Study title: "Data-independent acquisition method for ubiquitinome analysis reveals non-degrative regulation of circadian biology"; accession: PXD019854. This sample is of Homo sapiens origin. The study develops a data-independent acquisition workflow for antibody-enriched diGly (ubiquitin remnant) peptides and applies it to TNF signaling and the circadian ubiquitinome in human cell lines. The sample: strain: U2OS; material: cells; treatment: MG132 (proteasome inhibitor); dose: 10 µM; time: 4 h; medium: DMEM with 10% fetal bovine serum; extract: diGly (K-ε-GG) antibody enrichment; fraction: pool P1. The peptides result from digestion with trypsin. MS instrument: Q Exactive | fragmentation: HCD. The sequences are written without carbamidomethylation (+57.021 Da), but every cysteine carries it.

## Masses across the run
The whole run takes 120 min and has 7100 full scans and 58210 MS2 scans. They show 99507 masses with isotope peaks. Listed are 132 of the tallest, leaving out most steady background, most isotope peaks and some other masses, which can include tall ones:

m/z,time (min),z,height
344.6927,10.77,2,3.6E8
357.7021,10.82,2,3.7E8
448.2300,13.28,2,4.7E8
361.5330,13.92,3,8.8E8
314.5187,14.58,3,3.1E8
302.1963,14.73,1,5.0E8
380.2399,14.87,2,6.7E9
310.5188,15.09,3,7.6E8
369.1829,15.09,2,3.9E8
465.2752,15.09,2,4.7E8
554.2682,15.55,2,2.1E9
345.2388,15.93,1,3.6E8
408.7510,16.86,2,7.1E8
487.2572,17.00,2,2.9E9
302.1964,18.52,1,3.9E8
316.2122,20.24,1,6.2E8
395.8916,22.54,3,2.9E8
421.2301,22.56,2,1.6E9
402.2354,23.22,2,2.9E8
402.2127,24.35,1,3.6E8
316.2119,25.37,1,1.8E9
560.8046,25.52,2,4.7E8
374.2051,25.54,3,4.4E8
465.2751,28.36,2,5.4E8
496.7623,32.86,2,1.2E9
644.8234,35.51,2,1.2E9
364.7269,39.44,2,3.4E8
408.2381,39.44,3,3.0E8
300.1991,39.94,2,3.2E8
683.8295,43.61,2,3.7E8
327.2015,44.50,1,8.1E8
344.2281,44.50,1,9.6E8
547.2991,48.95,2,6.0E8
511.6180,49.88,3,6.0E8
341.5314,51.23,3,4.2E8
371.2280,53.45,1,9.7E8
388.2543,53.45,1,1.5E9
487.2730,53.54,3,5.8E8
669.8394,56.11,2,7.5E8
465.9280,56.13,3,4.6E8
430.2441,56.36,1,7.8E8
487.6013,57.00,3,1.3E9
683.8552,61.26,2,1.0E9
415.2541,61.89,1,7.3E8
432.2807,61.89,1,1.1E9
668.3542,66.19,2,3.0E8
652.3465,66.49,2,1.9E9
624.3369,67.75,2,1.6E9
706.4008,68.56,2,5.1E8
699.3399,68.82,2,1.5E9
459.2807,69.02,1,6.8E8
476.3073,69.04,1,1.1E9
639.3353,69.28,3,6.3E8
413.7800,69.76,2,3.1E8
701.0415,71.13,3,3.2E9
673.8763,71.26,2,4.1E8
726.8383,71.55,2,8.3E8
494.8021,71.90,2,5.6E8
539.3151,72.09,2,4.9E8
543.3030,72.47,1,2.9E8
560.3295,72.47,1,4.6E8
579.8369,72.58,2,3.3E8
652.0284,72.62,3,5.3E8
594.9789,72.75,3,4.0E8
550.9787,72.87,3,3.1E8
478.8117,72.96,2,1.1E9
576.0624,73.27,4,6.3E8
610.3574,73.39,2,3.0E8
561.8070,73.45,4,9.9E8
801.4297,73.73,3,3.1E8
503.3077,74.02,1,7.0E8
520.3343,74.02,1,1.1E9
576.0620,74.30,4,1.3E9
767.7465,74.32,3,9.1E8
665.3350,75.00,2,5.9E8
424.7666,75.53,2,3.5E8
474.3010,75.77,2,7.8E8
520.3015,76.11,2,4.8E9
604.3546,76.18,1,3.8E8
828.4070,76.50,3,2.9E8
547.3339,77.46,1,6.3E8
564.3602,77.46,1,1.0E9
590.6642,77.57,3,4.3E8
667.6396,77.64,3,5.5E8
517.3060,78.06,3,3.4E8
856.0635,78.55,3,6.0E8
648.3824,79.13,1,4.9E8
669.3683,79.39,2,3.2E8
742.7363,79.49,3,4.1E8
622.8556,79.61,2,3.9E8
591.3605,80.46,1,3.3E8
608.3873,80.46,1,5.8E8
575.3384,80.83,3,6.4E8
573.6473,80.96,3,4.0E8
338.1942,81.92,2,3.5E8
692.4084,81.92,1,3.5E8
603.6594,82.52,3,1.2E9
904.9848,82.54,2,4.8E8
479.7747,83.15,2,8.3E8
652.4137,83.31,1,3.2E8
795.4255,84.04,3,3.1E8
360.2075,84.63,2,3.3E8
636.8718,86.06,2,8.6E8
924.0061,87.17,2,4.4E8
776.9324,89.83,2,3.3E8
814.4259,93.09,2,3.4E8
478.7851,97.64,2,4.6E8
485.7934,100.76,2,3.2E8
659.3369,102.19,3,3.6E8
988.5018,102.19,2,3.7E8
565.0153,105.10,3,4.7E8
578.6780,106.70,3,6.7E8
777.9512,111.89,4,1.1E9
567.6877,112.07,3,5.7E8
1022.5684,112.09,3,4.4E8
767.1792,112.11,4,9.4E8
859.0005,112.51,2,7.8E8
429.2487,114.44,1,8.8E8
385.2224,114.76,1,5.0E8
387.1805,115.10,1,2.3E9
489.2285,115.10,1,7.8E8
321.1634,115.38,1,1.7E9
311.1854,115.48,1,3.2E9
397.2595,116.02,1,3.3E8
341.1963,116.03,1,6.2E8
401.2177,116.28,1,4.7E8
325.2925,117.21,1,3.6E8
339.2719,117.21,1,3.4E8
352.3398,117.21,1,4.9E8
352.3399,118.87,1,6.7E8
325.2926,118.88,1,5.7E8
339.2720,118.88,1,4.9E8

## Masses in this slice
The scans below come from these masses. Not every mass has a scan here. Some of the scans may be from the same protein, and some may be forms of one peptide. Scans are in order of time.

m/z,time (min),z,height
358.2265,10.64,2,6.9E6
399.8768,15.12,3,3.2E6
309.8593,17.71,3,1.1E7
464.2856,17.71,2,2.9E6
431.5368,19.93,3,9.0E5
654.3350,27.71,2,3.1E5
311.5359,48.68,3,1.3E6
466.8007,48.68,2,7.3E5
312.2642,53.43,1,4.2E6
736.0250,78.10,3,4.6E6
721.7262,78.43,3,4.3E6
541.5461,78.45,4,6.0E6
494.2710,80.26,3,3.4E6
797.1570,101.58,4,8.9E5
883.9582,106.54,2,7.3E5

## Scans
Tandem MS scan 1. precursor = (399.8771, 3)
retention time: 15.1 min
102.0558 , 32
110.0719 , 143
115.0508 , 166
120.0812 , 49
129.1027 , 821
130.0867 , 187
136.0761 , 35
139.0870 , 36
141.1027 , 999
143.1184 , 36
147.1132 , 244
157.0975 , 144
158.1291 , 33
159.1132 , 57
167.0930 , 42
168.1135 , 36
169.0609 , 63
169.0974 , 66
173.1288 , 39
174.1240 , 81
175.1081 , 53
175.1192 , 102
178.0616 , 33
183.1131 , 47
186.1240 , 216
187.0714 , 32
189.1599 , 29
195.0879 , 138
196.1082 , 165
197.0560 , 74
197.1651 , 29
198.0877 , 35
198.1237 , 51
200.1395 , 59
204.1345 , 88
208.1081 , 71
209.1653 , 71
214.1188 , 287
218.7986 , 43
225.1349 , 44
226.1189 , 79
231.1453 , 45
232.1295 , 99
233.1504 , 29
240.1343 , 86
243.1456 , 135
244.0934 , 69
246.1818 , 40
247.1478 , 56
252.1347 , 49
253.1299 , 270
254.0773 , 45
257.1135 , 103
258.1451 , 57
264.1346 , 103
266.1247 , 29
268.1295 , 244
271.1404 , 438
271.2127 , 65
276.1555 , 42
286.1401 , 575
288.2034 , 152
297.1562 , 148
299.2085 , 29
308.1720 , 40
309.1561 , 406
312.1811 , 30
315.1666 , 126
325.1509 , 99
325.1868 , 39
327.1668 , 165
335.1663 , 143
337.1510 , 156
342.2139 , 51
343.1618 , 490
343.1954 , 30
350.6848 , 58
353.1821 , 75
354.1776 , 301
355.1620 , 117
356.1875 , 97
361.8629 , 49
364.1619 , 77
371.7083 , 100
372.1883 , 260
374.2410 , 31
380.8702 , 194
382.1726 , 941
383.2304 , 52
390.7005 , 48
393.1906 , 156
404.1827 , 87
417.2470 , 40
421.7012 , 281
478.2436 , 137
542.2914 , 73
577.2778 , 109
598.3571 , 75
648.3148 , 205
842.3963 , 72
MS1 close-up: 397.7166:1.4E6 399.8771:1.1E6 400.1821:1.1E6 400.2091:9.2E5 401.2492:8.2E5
Possible peptides:
- K[GG]IGHACELR (90%)
From: Serine/threonine-protein kinase 17B (STK17B, O94768)
Interpreted peaks:
mz,ion
175.1192,y1
288.2034,y2
417.2470,y3
577.2778,y4
648.3148,y5
393.1906,y6++
842.3963,y7
421.7012,y7++
478.2436,y8++
198.1237,b3-H2O++
102.0558,imm. E
110.0719,imm. H

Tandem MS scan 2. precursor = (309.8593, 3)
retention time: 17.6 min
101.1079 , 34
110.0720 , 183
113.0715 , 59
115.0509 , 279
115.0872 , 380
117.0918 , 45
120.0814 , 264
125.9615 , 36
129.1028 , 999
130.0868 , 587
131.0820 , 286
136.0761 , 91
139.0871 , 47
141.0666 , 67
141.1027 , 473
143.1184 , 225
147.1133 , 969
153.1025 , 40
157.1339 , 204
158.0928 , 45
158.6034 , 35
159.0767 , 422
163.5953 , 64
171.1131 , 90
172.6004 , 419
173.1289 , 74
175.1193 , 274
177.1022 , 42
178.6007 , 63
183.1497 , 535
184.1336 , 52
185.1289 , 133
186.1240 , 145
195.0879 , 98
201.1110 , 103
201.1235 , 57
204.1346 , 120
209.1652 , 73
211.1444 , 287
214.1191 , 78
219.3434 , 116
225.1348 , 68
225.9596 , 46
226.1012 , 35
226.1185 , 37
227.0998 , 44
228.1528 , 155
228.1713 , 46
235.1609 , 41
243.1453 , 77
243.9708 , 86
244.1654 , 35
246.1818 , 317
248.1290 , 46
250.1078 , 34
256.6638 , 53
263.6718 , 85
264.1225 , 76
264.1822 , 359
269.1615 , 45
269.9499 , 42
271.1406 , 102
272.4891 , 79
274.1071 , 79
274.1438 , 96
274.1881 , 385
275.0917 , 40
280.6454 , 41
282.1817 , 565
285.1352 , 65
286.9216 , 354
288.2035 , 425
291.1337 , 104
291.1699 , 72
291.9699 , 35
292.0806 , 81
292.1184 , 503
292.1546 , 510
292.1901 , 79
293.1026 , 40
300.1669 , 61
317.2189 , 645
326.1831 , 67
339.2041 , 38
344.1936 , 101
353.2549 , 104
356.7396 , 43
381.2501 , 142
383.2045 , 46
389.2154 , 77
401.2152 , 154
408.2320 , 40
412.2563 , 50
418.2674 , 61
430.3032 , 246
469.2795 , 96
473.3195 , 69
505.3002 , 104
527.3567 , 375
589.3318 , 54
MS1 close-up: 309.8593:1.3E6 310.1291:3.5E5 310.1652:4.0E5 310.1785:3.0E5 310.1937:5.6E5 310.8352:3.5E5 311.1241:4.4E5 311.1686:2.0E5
Possible peptides:
- TGK[GG]PIAVK (99%)
From: Cold shock domain-containing protein E1 (CSDE1, O75534)
Interpreted peaks:
mz,ion
147.1133,y1
246.1818,y2
317.2189,y3
430.3032,y4
527.3567,y5
264.1822,y5++
159.0767,b2
401.2152,b3
201.1110,b3++
129.1028,y1-H2O
130.0868,y1-NH3
228.1713,y2-H2O
141.0666,b2-H2O
383.2045,b3-H2O
131.0820,a2
282.1817,int. PIA
381.2501,int. PIAV
101.1079,imm. K

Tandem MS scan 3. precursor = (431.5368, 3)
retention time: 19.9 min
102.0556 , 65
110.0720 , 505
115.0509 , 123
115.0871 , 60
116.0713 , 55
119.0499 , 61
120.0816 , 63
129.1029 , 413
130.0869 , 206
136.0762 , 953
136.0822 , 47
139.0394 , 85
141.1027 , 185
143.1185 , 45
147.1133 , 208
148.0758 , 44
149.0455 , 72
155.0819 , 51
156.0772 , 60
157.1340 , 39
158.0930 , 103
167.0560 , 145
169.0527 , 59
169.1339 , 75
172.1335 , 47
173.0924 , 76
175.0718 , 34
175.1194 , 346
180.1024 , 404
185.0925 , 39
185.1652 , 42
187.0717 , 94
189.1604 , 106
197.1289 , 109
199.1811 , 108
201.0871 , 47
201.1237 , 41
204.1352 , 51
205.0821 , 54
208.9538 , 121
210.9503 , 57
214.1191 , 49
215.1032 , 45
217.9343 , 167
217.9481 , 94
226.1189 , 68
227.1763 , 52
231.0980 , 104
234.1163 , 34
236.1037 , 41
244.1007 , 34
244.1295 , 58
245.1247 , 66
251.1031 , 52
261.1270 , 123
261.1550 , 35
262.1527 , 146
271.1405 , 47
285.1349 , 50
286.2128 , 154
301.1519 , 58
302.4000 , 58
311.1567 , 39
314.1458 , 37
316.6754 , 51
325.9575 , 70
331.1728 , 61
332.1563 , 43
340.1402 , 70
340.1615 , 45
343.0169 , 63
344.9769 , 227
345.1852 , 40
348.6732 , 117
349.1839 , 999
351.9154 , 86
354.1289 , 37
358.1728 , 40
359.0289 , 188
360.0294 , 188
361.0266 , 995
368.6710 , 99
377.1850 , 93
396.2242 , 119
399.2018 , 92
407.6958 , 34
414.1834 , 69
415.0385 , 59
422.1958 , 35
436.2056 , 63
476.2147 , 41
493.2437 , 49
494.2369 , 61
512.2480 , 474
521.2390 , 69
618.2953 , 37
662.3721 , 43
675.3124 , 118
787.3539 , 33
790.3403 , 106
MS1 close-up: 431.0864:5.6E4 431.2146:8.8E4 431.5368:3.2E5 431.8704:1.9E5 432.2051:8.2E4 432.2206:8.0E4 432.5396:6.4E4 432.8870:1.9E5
Possible peptides:
- LM[Oxidation]K[GG]DYYSSR (99%)
From: Protein CMSS1 (CMSS1, Q9BQ75)
Interpreted peaks:
mz,ion
175.1194,y1
262.1527,y2
349.1839,y3
512.2480,y4
675.3124,y5
790.3403,y6
261.1270,b2
618.2953,b4
158.0930,y1-NH3
245.1247,y2-NH3
331.1728,y3-H2O
332.1563,y3-NH3
494.2369,y4-H2O
197.1289,b2-CH4SO
521.2390,int. K[GG]DY
136.0762,imm. Y

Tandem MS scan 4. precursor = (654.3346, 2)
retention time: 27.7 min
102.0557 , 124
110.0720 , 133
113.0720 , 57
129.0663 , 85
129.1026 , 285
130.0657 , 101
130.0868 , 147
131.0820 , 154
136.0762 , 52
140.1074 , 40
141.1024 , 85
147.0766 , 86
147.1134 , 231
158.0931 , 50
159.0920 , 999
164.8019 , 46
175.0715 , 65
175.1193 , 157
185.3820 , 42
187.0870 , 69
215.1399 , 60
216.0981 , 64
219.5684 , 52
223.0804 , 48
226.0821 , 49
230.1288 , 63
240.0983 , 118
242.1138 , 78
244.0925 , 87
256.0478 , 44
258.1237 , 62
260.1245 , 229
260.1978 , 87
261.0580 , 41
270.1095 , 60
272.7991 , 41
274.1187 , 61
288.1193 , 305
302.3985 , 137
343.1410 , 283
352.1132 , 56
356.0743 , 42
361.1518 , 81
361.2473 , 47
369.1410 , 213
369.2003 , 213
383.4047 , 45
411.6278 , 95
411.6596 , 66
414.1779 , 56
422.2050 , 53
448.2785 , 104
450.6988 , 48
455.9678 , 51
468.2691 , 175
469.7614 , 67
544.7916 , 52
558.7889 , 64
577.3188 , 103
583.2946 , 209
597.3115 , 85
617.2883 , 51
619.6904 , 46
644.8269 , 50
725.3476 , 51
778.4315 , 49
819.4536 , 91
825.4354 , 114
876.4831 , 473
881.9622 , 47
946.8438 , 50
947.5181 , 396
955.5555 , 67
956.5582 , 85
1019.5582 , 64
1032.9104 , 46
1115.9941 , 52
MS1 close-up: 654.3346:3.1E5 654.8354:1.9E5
Possible peptides:
- SSWAGK[GG]ESTLK (99%)
From: Nephrocystin-1 (NPHP1, O15259)
Interpreted peaks:
mz,ion
147.1134,y1
260.1978,y2
361.2473,y3
448.2785,y4
577.3188,y5
819.4536,y6
876.4831,y7
947.5181,y8
175.0715,b2
361.1518,b3
129.1026,y1-H2O
130.0868,y1-NH3
558.7889,y9-NH3++
343.1410,b3-H2O
414.1779,b4-H2O
147.0766,a2
102.0557,imm. E
159.0920,imm. W

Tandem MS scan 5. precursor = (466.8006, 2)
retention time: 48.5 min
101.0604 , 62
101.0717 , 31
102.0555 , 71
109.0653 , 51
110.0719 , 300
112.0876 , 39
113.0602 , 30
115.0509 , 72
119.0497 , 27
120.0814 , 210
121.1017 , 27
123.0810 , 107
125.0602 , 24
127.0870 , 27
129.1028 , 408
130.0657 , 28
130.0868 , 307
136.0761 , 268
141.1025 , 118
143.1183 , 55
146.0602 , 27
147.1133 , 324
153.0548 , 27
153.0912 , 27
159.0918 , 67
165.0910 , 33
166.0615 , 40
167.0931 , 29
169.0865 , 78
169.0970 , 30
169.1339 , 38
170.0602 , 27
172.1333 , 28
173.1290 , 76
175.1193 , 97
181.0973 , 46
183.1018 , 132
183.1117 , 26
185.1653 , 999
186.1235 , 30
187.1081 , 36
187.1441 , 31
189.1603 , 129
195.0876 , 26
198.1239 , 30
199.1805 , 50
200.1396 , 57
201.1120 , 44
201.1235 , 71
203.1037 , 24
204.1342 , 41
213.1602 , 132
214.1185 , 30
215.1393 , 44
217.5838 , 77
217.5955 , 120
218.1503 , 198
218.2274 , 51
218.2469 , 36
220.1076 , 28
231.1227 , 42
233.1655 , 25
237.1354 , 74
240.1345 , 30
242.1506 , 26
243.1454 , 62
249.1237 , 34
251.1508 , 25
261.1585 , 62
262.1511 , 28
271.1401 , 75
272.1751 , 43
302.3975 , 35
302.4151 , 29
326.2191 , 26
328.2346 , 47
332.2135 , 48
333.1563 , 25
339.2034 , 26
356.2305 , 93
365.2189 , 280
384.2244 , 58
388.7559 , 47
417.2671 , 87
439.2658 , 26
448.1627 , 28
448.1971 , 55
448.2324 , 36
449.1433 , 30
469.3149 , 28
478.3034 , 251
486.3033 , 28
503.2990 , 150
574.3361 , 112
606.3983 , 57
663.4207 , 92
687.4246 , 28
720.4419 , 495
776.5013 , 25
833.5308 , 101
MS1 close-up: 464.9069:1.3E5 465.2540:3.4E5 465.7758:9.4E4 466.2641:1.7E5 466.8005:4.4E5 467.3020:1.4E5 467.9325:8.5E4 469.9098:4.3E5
Possible peptides:
- VIK[GG]LFAK (99%)
From: Protein CMSS1 (CMSS1, Q9BQ75)
Interpreted peaks:
mz,ion
147.1133,y1
218.1503,y2
365.2189,y3
478.3034,y4
720.4419,y5
833.5308,y6
417.2671,y6++
213.1602,b2
129.1028,y1-H2O
130.0868,y1-NH3
200.1396,y2-H2O
201.1235,y2-NH3
185.1653,a2
233.1655,int. LF-CO
261.1585,int. LF
328.2346,int. IK[GG]-CO
356.2305,int. IK[GG]
469.3149,int. IK[GG]L
503.2990,int. K[GG]LF
574.3361,int. K[GG]LFA
120.0814,imm. F

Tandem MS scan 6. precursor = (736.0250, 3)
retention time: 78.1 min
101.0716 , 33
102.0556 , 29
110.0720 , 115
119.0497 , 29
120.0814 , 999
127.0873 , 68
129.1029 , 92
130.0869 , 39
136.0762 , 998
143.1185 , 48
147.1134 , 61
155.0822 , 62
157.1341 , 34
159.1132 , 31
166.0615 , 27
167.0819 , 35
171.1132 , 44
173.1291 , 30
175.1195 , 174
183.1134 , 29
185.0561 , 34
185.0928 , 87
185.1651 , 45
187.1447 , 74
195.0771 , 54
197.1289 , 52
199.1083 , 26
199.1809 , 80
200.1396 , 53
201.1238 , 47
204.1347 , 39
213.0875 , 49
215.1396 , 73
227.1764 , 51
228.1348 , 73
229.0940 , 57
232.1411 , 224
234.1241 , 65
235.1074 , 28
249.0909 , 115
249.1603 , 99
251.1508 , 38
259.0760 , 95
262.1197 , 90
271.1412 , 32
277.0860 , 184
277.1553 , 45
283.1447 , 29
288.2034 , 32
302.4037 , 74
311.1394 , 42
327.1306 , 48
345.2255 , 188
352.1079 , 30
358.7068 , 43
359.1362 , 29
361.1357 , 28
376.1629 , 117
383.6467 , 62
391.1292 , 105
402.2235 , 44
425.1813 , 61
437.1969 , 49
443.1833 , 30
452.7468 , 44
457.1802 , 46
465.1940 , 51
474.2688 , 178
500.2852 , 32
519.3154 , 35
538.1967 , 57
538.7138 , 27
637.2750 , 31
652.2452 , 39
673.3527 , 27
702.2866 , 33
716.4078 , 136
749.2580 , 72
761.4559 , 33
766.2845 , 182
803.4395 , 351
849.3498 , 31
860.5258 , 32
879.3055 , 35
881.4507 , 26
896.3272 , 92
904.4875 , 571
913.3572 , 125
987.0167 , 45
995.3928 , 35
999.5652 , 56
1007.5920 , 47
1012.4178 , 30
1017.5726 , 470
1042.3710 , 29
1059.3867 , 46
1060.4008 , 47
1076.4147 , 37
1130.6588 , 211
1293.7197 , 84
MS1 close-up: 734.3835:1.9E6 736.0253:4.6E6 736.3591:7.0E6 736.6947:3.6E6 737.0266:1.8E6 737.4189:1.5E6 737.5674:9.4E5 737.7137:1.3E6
Possible peptides:
- M[Oxidation]ENFNNFYILTSK[GG]ELGR (99%)
From: Serine/threonine-protein kinase 17B (STK17B, O94768)
Interpreted peaks:
mz,ion
175.1195,y1
232.1411,y2
345.2255,y3
474.2688,y4
716.4078,y5
358.7068,y5++
803.4395,y6
402.2235,y6++
904.4875,y7
452.7468,y7++
1017.5726,y8
1130.6588,y9
1293.7197,y10
277.0860,b2
391.1292,b3
538.1967,b4
652.2452,b5
766.2845,b6
913.3572,b7
1076.4147,b8
999.5652,y8-H2O
500.2852,y8-H2O++
213.0875,b2-CH4SO
259.0760,b2-H2O
327.1306,b3-CH4SO
702.2866,b6-CH4SO
749.2580,b6-NH3
849.3498,b7-CH4SO
896.3272,b7-NH3
1012.4178,b8-CH4SO
1059.3867,b8-NH3
249.0909,a2
143.1185,int. LG-CO
171.1132,int. LG
187.1447,int. LT-CO
197.1289,int. LT-H2O
199.1809,int. IL-CO
215.1396,int. LT
227.1764,int. IL
229.0940,int. NN
234.1241,int. NF-CO
249.1603,int. YI-CO
262.1197,int. NF
277.1553,int. YI
283.1447,int. FY-CO
311.1394,int. FY
376.1629,int. NFN
425.1813,int. NFY
102.0556,imm. E
120.0814,imm. F
136.0762,imm. Y

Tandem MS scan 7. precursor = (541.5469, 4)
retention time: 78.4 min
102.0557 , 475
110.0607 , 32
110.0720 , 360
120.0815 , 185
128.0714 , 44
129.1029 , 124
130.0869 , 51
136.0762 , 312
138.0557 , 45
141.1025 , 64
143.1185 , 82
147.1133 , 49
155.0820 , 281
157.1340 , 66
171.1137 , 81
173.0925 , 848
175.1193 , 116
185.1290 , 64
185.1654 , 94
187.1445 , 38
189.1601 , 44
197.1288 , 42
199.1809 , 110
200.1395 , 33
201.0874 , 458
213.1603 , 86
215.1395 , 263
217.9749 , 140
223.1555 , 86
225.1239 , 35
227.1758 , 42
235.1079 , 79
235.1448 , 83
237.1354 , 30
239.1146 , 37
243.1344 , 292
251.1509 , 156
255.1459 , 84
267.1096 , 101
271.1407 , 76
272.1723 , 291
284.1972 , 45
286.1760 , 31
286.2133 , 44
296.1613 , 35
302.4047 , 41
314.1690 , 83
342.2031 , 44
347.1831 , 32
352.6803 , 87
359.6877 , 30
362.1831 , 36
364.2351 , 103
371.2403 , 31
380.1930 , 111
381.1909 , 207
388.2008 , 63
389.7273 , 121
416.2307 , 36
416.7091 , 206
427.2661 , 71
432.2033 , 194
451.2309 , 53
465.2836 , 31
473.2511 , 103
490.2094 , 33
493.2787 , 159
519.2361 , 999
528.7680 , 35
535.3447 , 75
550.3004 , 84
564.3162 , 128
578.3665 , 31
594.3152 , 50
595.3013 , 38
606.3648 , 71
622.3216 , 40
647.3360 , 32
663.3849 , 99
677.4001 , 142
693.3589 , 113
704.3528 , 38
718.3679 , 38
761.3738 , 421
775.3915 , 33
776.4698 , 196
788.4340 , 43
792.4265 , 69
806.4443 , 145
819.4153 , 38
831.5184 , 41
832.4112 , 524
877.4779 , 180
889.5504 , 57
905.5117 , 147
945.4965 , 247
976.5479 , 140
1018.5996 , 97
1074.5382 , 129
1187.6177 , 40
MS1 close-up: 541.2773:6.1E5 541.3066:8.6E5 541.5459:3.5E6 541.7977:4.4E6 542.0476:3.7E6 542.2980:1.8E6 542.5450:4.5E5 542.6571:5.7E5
Possible peptides:
- AEILHEIAVLELAK[GG]SCPR (99%)
From: Serine/threonine-protein kinase 17B (STK17B, O94768)
Interpreted peaks:
mz,ion
175.1193,y1
272.1723,y2
432.2033,y3
519.2361,y4
761.3738,y5
381.1909,y5++
832.4112,y6
416.7091,y6++
945.4965,y7
473.2511,y7++
1074.5382,y8
1187.6177,y9
594.3152,y9++
201.0874,b2
314.1690,b3
564.3162,b5
693.3589,b6
347.1831,b6++
806.4443,b7
877.4779,b8
976.5479,b9
255.1459,y2-NH3
528.7680,y8-H2O++
296.1613,b3-H2O
788.4340,b7-H2O
173.0925,a2
286.1760,a3
143.1185,int. AV-CO
157.1340,int. IA-CO
171.1137,int. AV
185.1290,int. IA
185.1654,int. VL-CO
199.1809,int. IL-CO
213.1603,int. VL
215.1395,int. EI-CO
223.1555,int. LH-CO
225.1239,int. EI-H2O
227.1758,int. IL
239.1146,int. HE-CO
243.1344,int. EI
251.1509,int. LH
267.1096,int. HE
284.1972,int. IAV
342.2031,int. VLE
362.1831,int. LHE-H2O
364.2351,int. ILH
380.1930,int. LHE
427.2661,int. LAK[GG]
451.2309,int. HEIA
490.2094,int. K[GG]SC
493.2787,int. EILH
102.0557,imm. E
110.0720,imm. H

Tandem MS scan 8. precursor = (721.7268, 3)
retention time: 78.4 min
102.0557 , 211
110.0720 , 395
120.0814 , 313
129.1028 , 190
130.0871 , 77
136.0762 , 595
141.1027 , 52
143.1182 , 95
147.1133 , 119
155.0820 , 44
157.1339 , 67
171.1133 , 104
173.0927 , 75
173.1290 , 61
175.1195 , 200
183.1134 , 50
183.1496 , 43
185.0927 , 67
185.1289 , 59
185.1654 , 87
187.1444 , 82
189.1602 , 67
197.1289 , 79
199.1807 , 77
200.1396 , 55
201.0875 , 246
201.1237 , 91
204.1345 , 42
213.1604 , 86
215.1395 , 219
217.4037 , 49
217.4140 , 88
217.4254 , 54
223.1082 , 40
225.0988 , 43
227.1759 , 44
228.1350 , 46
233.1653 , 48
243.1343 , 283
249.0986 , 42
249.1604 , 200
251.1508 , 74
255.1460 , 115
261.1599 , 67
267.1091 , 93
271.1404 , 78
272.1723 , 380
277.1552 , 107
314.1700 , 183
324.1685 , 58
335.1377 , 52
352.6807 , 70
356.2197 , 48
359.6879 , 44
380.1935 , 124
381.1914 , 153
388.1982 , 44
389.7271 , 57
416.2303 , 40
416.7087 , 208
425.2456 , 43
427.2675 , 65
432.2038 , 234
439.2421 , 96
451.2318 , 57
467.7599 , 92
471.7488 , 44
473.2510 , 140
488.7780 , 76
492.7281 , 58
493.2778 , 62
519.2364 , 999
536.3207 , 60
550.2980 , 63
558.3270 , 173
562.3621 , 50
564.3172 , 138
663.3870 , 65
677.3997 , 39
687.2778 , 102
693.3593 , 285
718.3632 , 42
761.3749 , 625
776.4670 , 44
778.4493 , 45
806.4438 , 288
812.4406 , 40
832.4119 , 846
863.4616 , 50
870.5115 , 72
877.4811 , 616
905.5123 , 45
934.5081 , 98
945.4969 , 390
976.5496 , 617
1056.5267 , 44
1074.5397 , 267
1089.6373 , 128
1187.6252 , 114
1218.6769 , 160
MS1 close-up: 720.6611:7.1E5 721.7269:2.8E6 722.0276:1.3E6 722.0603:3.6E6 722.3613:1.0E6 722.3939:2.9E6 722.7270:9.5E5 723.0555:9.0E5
Same neutral mass as scan 7, in a different charge state and at about the same time. The peaks in common include that scan's y5, y5++, y6, y6++, y7, y7++, y8 and y9.
Possible peptides:
- AEILHEIAVLELAK[GG]SCPR (99%)
From: Serine/threonine-protein kinase 17B (STK17B, O94768)
Interpreted peaks:
mz,ion
175.1195,y1
272.1723,y2
432.2038,y3
519.2364,y4
761.3749,y5
381.1914,y5++
832.4119,y6
416.7087,y6++
945.4969,y7
473.2510,y7++
1074.5397,y8
1187.6252,y9
201.0875,b2
314.1700,b3
564.3172,b5
693.3593,b6
806.4438,b7
877.4811,b8
439.2421,b8++
976.5496,b9
488.7780,b9++
1089.6373,b10
1218.6769,b11
255.1460,y2-NH3
1056.5267,y8-H2O
536.3207,b10-H2O++
173.0927,a2
778.4493,a7
143.1182,int. AV-CO
157.1339,int. IA-CO
171.1133,int. AV
185.1289,int. IA
185.1654,int. VL-CO
199.1807,int. IL-CO
213.1604,int. VL
215.1395,int. EI-CO
227.1759,int. IL
243.1343,int. EI
249.0986,int. HE-H2O
251.1508,int. LH
267.1091,int. HE
356.2197,int. EIL
380.1935,int. LHE
427.2675,int. LAK[GG]
451.2318,int. HEIA
493.2778,int. EILH
102.0557,imm. E
110.0720,imm. H

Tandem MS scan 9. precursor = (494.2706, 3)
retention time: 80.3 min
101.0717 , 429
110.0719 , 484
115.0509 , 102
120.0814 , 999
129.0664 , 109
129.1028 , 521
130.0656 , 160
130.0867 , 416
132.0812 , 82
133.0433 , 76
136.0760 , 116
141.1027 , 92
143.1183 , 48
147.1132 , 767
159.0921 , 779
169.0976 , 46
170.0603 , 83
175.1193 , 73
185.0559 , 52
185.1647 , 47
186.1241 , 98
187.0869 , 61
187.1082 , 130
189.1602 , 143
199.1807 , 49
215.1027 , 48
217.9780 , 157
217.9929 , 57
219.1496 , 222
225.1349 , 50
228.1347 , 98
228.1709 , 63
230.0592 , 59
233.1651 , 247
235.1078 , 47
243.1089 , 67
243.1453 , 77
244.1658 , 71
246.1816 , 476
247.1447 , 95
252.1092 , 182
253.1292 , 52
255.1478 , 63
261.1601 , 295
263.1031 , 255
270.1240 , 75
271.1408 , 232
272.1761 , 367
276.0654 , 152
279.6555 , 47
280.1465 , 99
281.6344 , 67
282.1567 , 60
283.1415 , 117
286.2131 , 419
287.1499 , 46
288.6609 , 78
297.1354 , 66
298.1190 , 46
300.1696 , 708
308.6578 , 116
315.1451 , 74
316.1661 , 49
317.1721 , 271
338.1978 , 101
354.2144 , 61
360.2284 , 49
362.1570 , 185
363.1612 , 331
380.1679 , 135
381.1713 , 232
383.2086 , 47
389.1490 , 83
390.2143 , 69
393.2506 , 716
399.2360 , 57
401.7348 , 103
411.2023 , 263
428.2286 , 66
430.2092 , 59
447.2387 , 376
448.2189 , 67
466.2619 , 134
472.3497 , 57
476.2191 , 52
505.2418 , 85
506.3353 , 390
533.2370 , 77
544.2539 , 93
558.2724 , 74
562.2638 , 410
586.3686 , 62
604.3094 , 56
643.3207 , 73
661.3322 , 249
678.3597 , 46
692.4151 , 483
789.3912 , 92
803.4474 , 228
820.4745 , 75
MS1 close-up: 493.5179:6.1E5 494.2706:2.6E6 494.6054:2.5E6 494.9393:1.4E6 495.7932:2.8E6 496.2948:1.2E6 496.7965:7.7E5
Possible peptides:
- GK[GG]FDVQWIFVK (99%)
From: YTH domain-containing family protein 1 (YTHDF1, Q9BYJ9)
Interpreted peaks:
mz,ion
147.1132,y1
246.1816,y2
393.2506,y3
506.3353,y4
692.4151,y5
820.4745,y6
300.1696,b2
447.2387,b3
562.2638,b4
281.6344,b4++
661.3322,b5
789.3912,b6
129.1028,y1-H2O
130.0867,y1-NH3
228.1709,y2-H2O
338.1978,y5-NH3++
803.4474,y6-NH3
282.1567,b2-H2O
283.1415,b2-NH3
430.2092,b3-NH3
544.2539,b4-H2O
643.3207,b5-H2O
272.1761,a2
187.1082,int. DV-CO
215.1027,int. DV
219.1496,int. FV-CO
228.1347,int. VQ
233.1651,int. IF-CO
235.1078,int. FD-CO
247.1447,int. FV
261.1601,int. IF
263.1031,int. FD
287.1499,int. QW-CO
315.1451,int. QW
360.2284,int. IFV
390.2143,int. K[GG]F
428.2286,int. QWI
505.2418,int. K[GG]FD
604.3094,int. K[GG]FDV
101.0717,imm. Q
120.0814,imm. F
159.0921,imm. W

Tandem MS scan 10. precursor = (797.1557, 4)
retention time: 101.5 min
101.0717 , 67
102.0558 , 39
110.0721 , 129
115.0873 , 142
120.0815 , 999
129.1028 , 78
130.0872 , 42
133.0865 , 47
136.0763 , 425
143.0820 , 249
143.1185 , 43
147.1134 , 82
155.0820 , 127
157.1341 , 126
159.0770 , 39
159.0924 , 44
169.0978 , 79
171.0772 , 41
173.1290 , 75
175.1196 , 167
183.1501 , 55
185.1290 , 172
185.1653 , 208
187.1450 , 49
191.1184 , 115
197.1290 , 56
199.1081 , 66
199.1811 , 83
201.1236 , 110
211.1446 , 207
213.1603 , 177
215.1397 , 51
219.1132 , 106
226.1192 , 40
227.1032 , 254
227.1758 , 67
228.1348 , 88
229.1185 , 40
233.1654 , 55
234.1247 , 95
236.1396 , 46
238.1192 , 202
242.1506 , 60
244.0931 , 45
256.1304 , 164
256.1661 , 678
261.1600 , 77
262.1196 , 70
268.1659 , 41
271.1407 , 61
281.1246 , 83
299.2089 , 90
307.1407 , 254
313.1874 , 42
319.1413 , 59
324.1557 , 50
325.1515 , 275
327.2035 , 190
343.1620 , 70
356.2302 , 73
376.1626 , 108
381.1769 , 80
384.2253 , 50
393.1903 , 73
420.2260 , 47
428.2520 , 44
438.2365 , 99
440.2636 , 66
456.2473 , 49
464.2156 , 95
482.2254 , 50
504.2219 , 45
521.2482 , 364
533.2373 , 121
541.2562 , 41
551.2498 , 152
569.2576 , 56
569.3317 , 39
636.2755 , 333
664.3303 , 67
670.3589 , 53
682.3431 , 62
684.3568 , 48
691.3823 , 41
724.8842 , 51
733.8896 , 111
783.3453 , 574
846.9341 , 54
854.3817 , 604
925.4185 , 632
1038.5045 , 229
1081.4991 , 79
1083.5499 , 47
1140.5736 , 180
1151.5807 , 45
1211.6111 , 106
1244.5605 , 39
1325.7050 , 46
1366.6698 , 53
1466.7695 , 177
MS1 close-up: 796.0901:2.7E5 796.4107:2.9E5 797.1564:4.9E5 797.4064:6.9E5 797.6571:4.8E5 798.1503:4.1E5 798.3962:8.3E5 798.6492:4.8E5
Possible peptides: no peptide assigned

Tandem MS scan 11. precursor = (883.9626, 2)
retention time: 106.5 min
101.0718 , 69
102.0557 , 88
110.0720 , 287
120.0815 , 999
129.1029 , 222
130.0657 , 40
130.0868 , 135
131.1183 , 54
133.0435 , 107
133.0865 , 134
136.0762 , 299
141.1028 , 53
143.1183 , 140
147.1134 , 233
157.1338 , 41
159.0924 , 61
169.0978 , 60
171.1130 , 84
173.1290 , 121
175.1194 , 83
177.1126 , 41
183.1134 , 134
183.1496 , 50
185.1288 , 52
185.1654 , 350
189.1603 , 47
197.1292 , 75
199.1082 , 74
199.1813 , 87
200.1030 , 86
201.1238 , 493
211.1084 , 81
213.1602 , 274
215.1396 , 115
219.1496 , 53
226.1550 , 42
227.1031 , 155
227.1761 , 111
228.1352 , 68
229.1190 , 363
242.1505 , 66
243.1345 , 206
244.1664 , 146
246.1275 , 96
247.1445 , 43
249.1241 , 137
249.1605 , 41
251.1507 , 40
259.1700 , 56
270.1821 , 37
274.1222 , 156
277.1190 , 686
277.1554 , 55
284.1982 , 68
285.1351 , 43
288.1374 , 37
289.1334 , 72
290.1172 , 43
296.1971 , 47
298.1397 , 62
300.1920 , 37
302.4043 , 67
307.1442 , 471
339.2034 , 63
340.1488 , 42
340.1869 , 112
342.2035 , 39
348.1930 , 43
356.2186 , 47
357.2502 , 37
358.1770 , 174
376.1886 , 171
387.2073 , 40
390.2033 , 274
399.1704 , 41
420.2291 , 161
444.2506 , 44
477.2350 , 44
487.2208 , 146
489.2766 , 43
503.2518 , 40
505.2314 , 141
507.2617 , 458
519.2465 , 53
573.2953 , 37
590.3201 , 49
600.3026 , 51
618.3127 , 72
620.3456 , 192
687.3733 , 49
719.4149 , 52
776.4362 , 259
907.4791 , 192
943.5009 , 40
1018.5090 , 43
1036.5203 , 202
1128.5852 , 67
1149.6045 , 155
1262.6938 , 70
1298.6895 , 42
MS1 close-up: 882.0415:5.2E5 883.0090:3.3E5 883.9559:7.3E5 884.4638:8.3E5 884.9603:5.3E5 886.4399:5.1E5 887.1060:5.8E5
Possible peptides:
- EVFELLEMGVLSLCK (99%)
From: Protein CMSS1 (CMSS1, Q9BQ75)
Interpreted peaks:
mz,ion
147.1134,y1
307.1442,y2
420.2291,y3
507.2617,y4
620.3456,y5
719.4149,y6
776.4362,y7
907.4791,y8
1036.5203,y9
1149.6045,y10
1262.6938,y11
229.1190,b2
376.1886,b3
505.2314,b4
618.3127,b5
129.1029,y1-H2O
130.0868,y1-NH3
289.1334,y2-H2O
290.1172,y2-NH3
1018.5090,y9-H2O
211.1084,b2-H2O
358.1770,b3-H2O
487.2208,b4-H2O
600.3026,b5-H2O
102.0557,a1
201.1238,a2
348.1930,a3
477.2350,a4
590.3201,a5
185.1654,int. VL-CO
199.1813,int. LL-CO
213.1602,int. VL
215.1396,int. EL-CO
219.1496,int. VF-CO
227.1761,int. LL
243.1345,int. EL
246.1275,int. LC-CO
247.1445,int. VF
249.1241,int. FE-CO
270.1821,int. GVL
274.1222,int. LC
277.1190,int. FE
288.1374,int. MGV
300.1920,int. VLS
356.2186,int. ELL
390.2033,int. FEL
120.0815,imm. F
133.0435,imm. C(cam)

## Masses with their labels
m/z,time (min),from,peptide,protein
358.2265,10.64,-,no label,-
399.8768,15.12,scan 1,K[GG]IGHACELR,STK17B
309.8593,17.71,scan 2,TGK[GG]PIAVK,CSDE1
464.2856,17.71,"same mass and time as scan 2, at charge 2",TGK[GG]PIAVK,CSDE1
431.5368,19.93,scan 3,LM[Oxidation]K[GG]DYYSSR,CMSS1
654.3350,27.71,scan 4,SSWAGK[GG]ESTLK,NPHP1
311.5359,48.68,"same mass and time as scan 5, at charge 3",VIK[GG]LFAK,CMSS1
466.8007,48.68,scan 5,VIK[GG]LFAK,CMSS1
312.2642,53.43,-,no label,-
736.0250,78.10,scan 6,M[Oxidation]ENFNNFYILTSK[GG]ELGR,STK17B
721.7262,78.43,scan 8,AEILHEIAVLELAK[GG]SCPR,STK17B
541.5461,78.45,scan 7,AEILHEIAVLELAK[GG]SCPR,STK17B
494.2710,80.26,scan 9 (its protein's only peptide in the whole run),GK[GG]FDVQWIFVK,YTHDF1 (rests on one peptide)
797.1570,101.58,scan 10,no label,-
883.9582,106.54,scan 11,EVFELLEMGVLSLCK,CMSS1

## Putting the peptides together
- Scans 1, 6, 7 and 8: 3 peptides of Serine/threonine-protein kinase 17B (STK17B, O94768). These scans cover residues 25-41, 75-92 and 185-193 of its 372 residues.
- Scans 3, 5 and 11: 3 peptides of Protein CMSS1 (CMSS1, Q9BQ75). These scans cover residues 98-106, 184-190 and 256-270 of its 279 residues.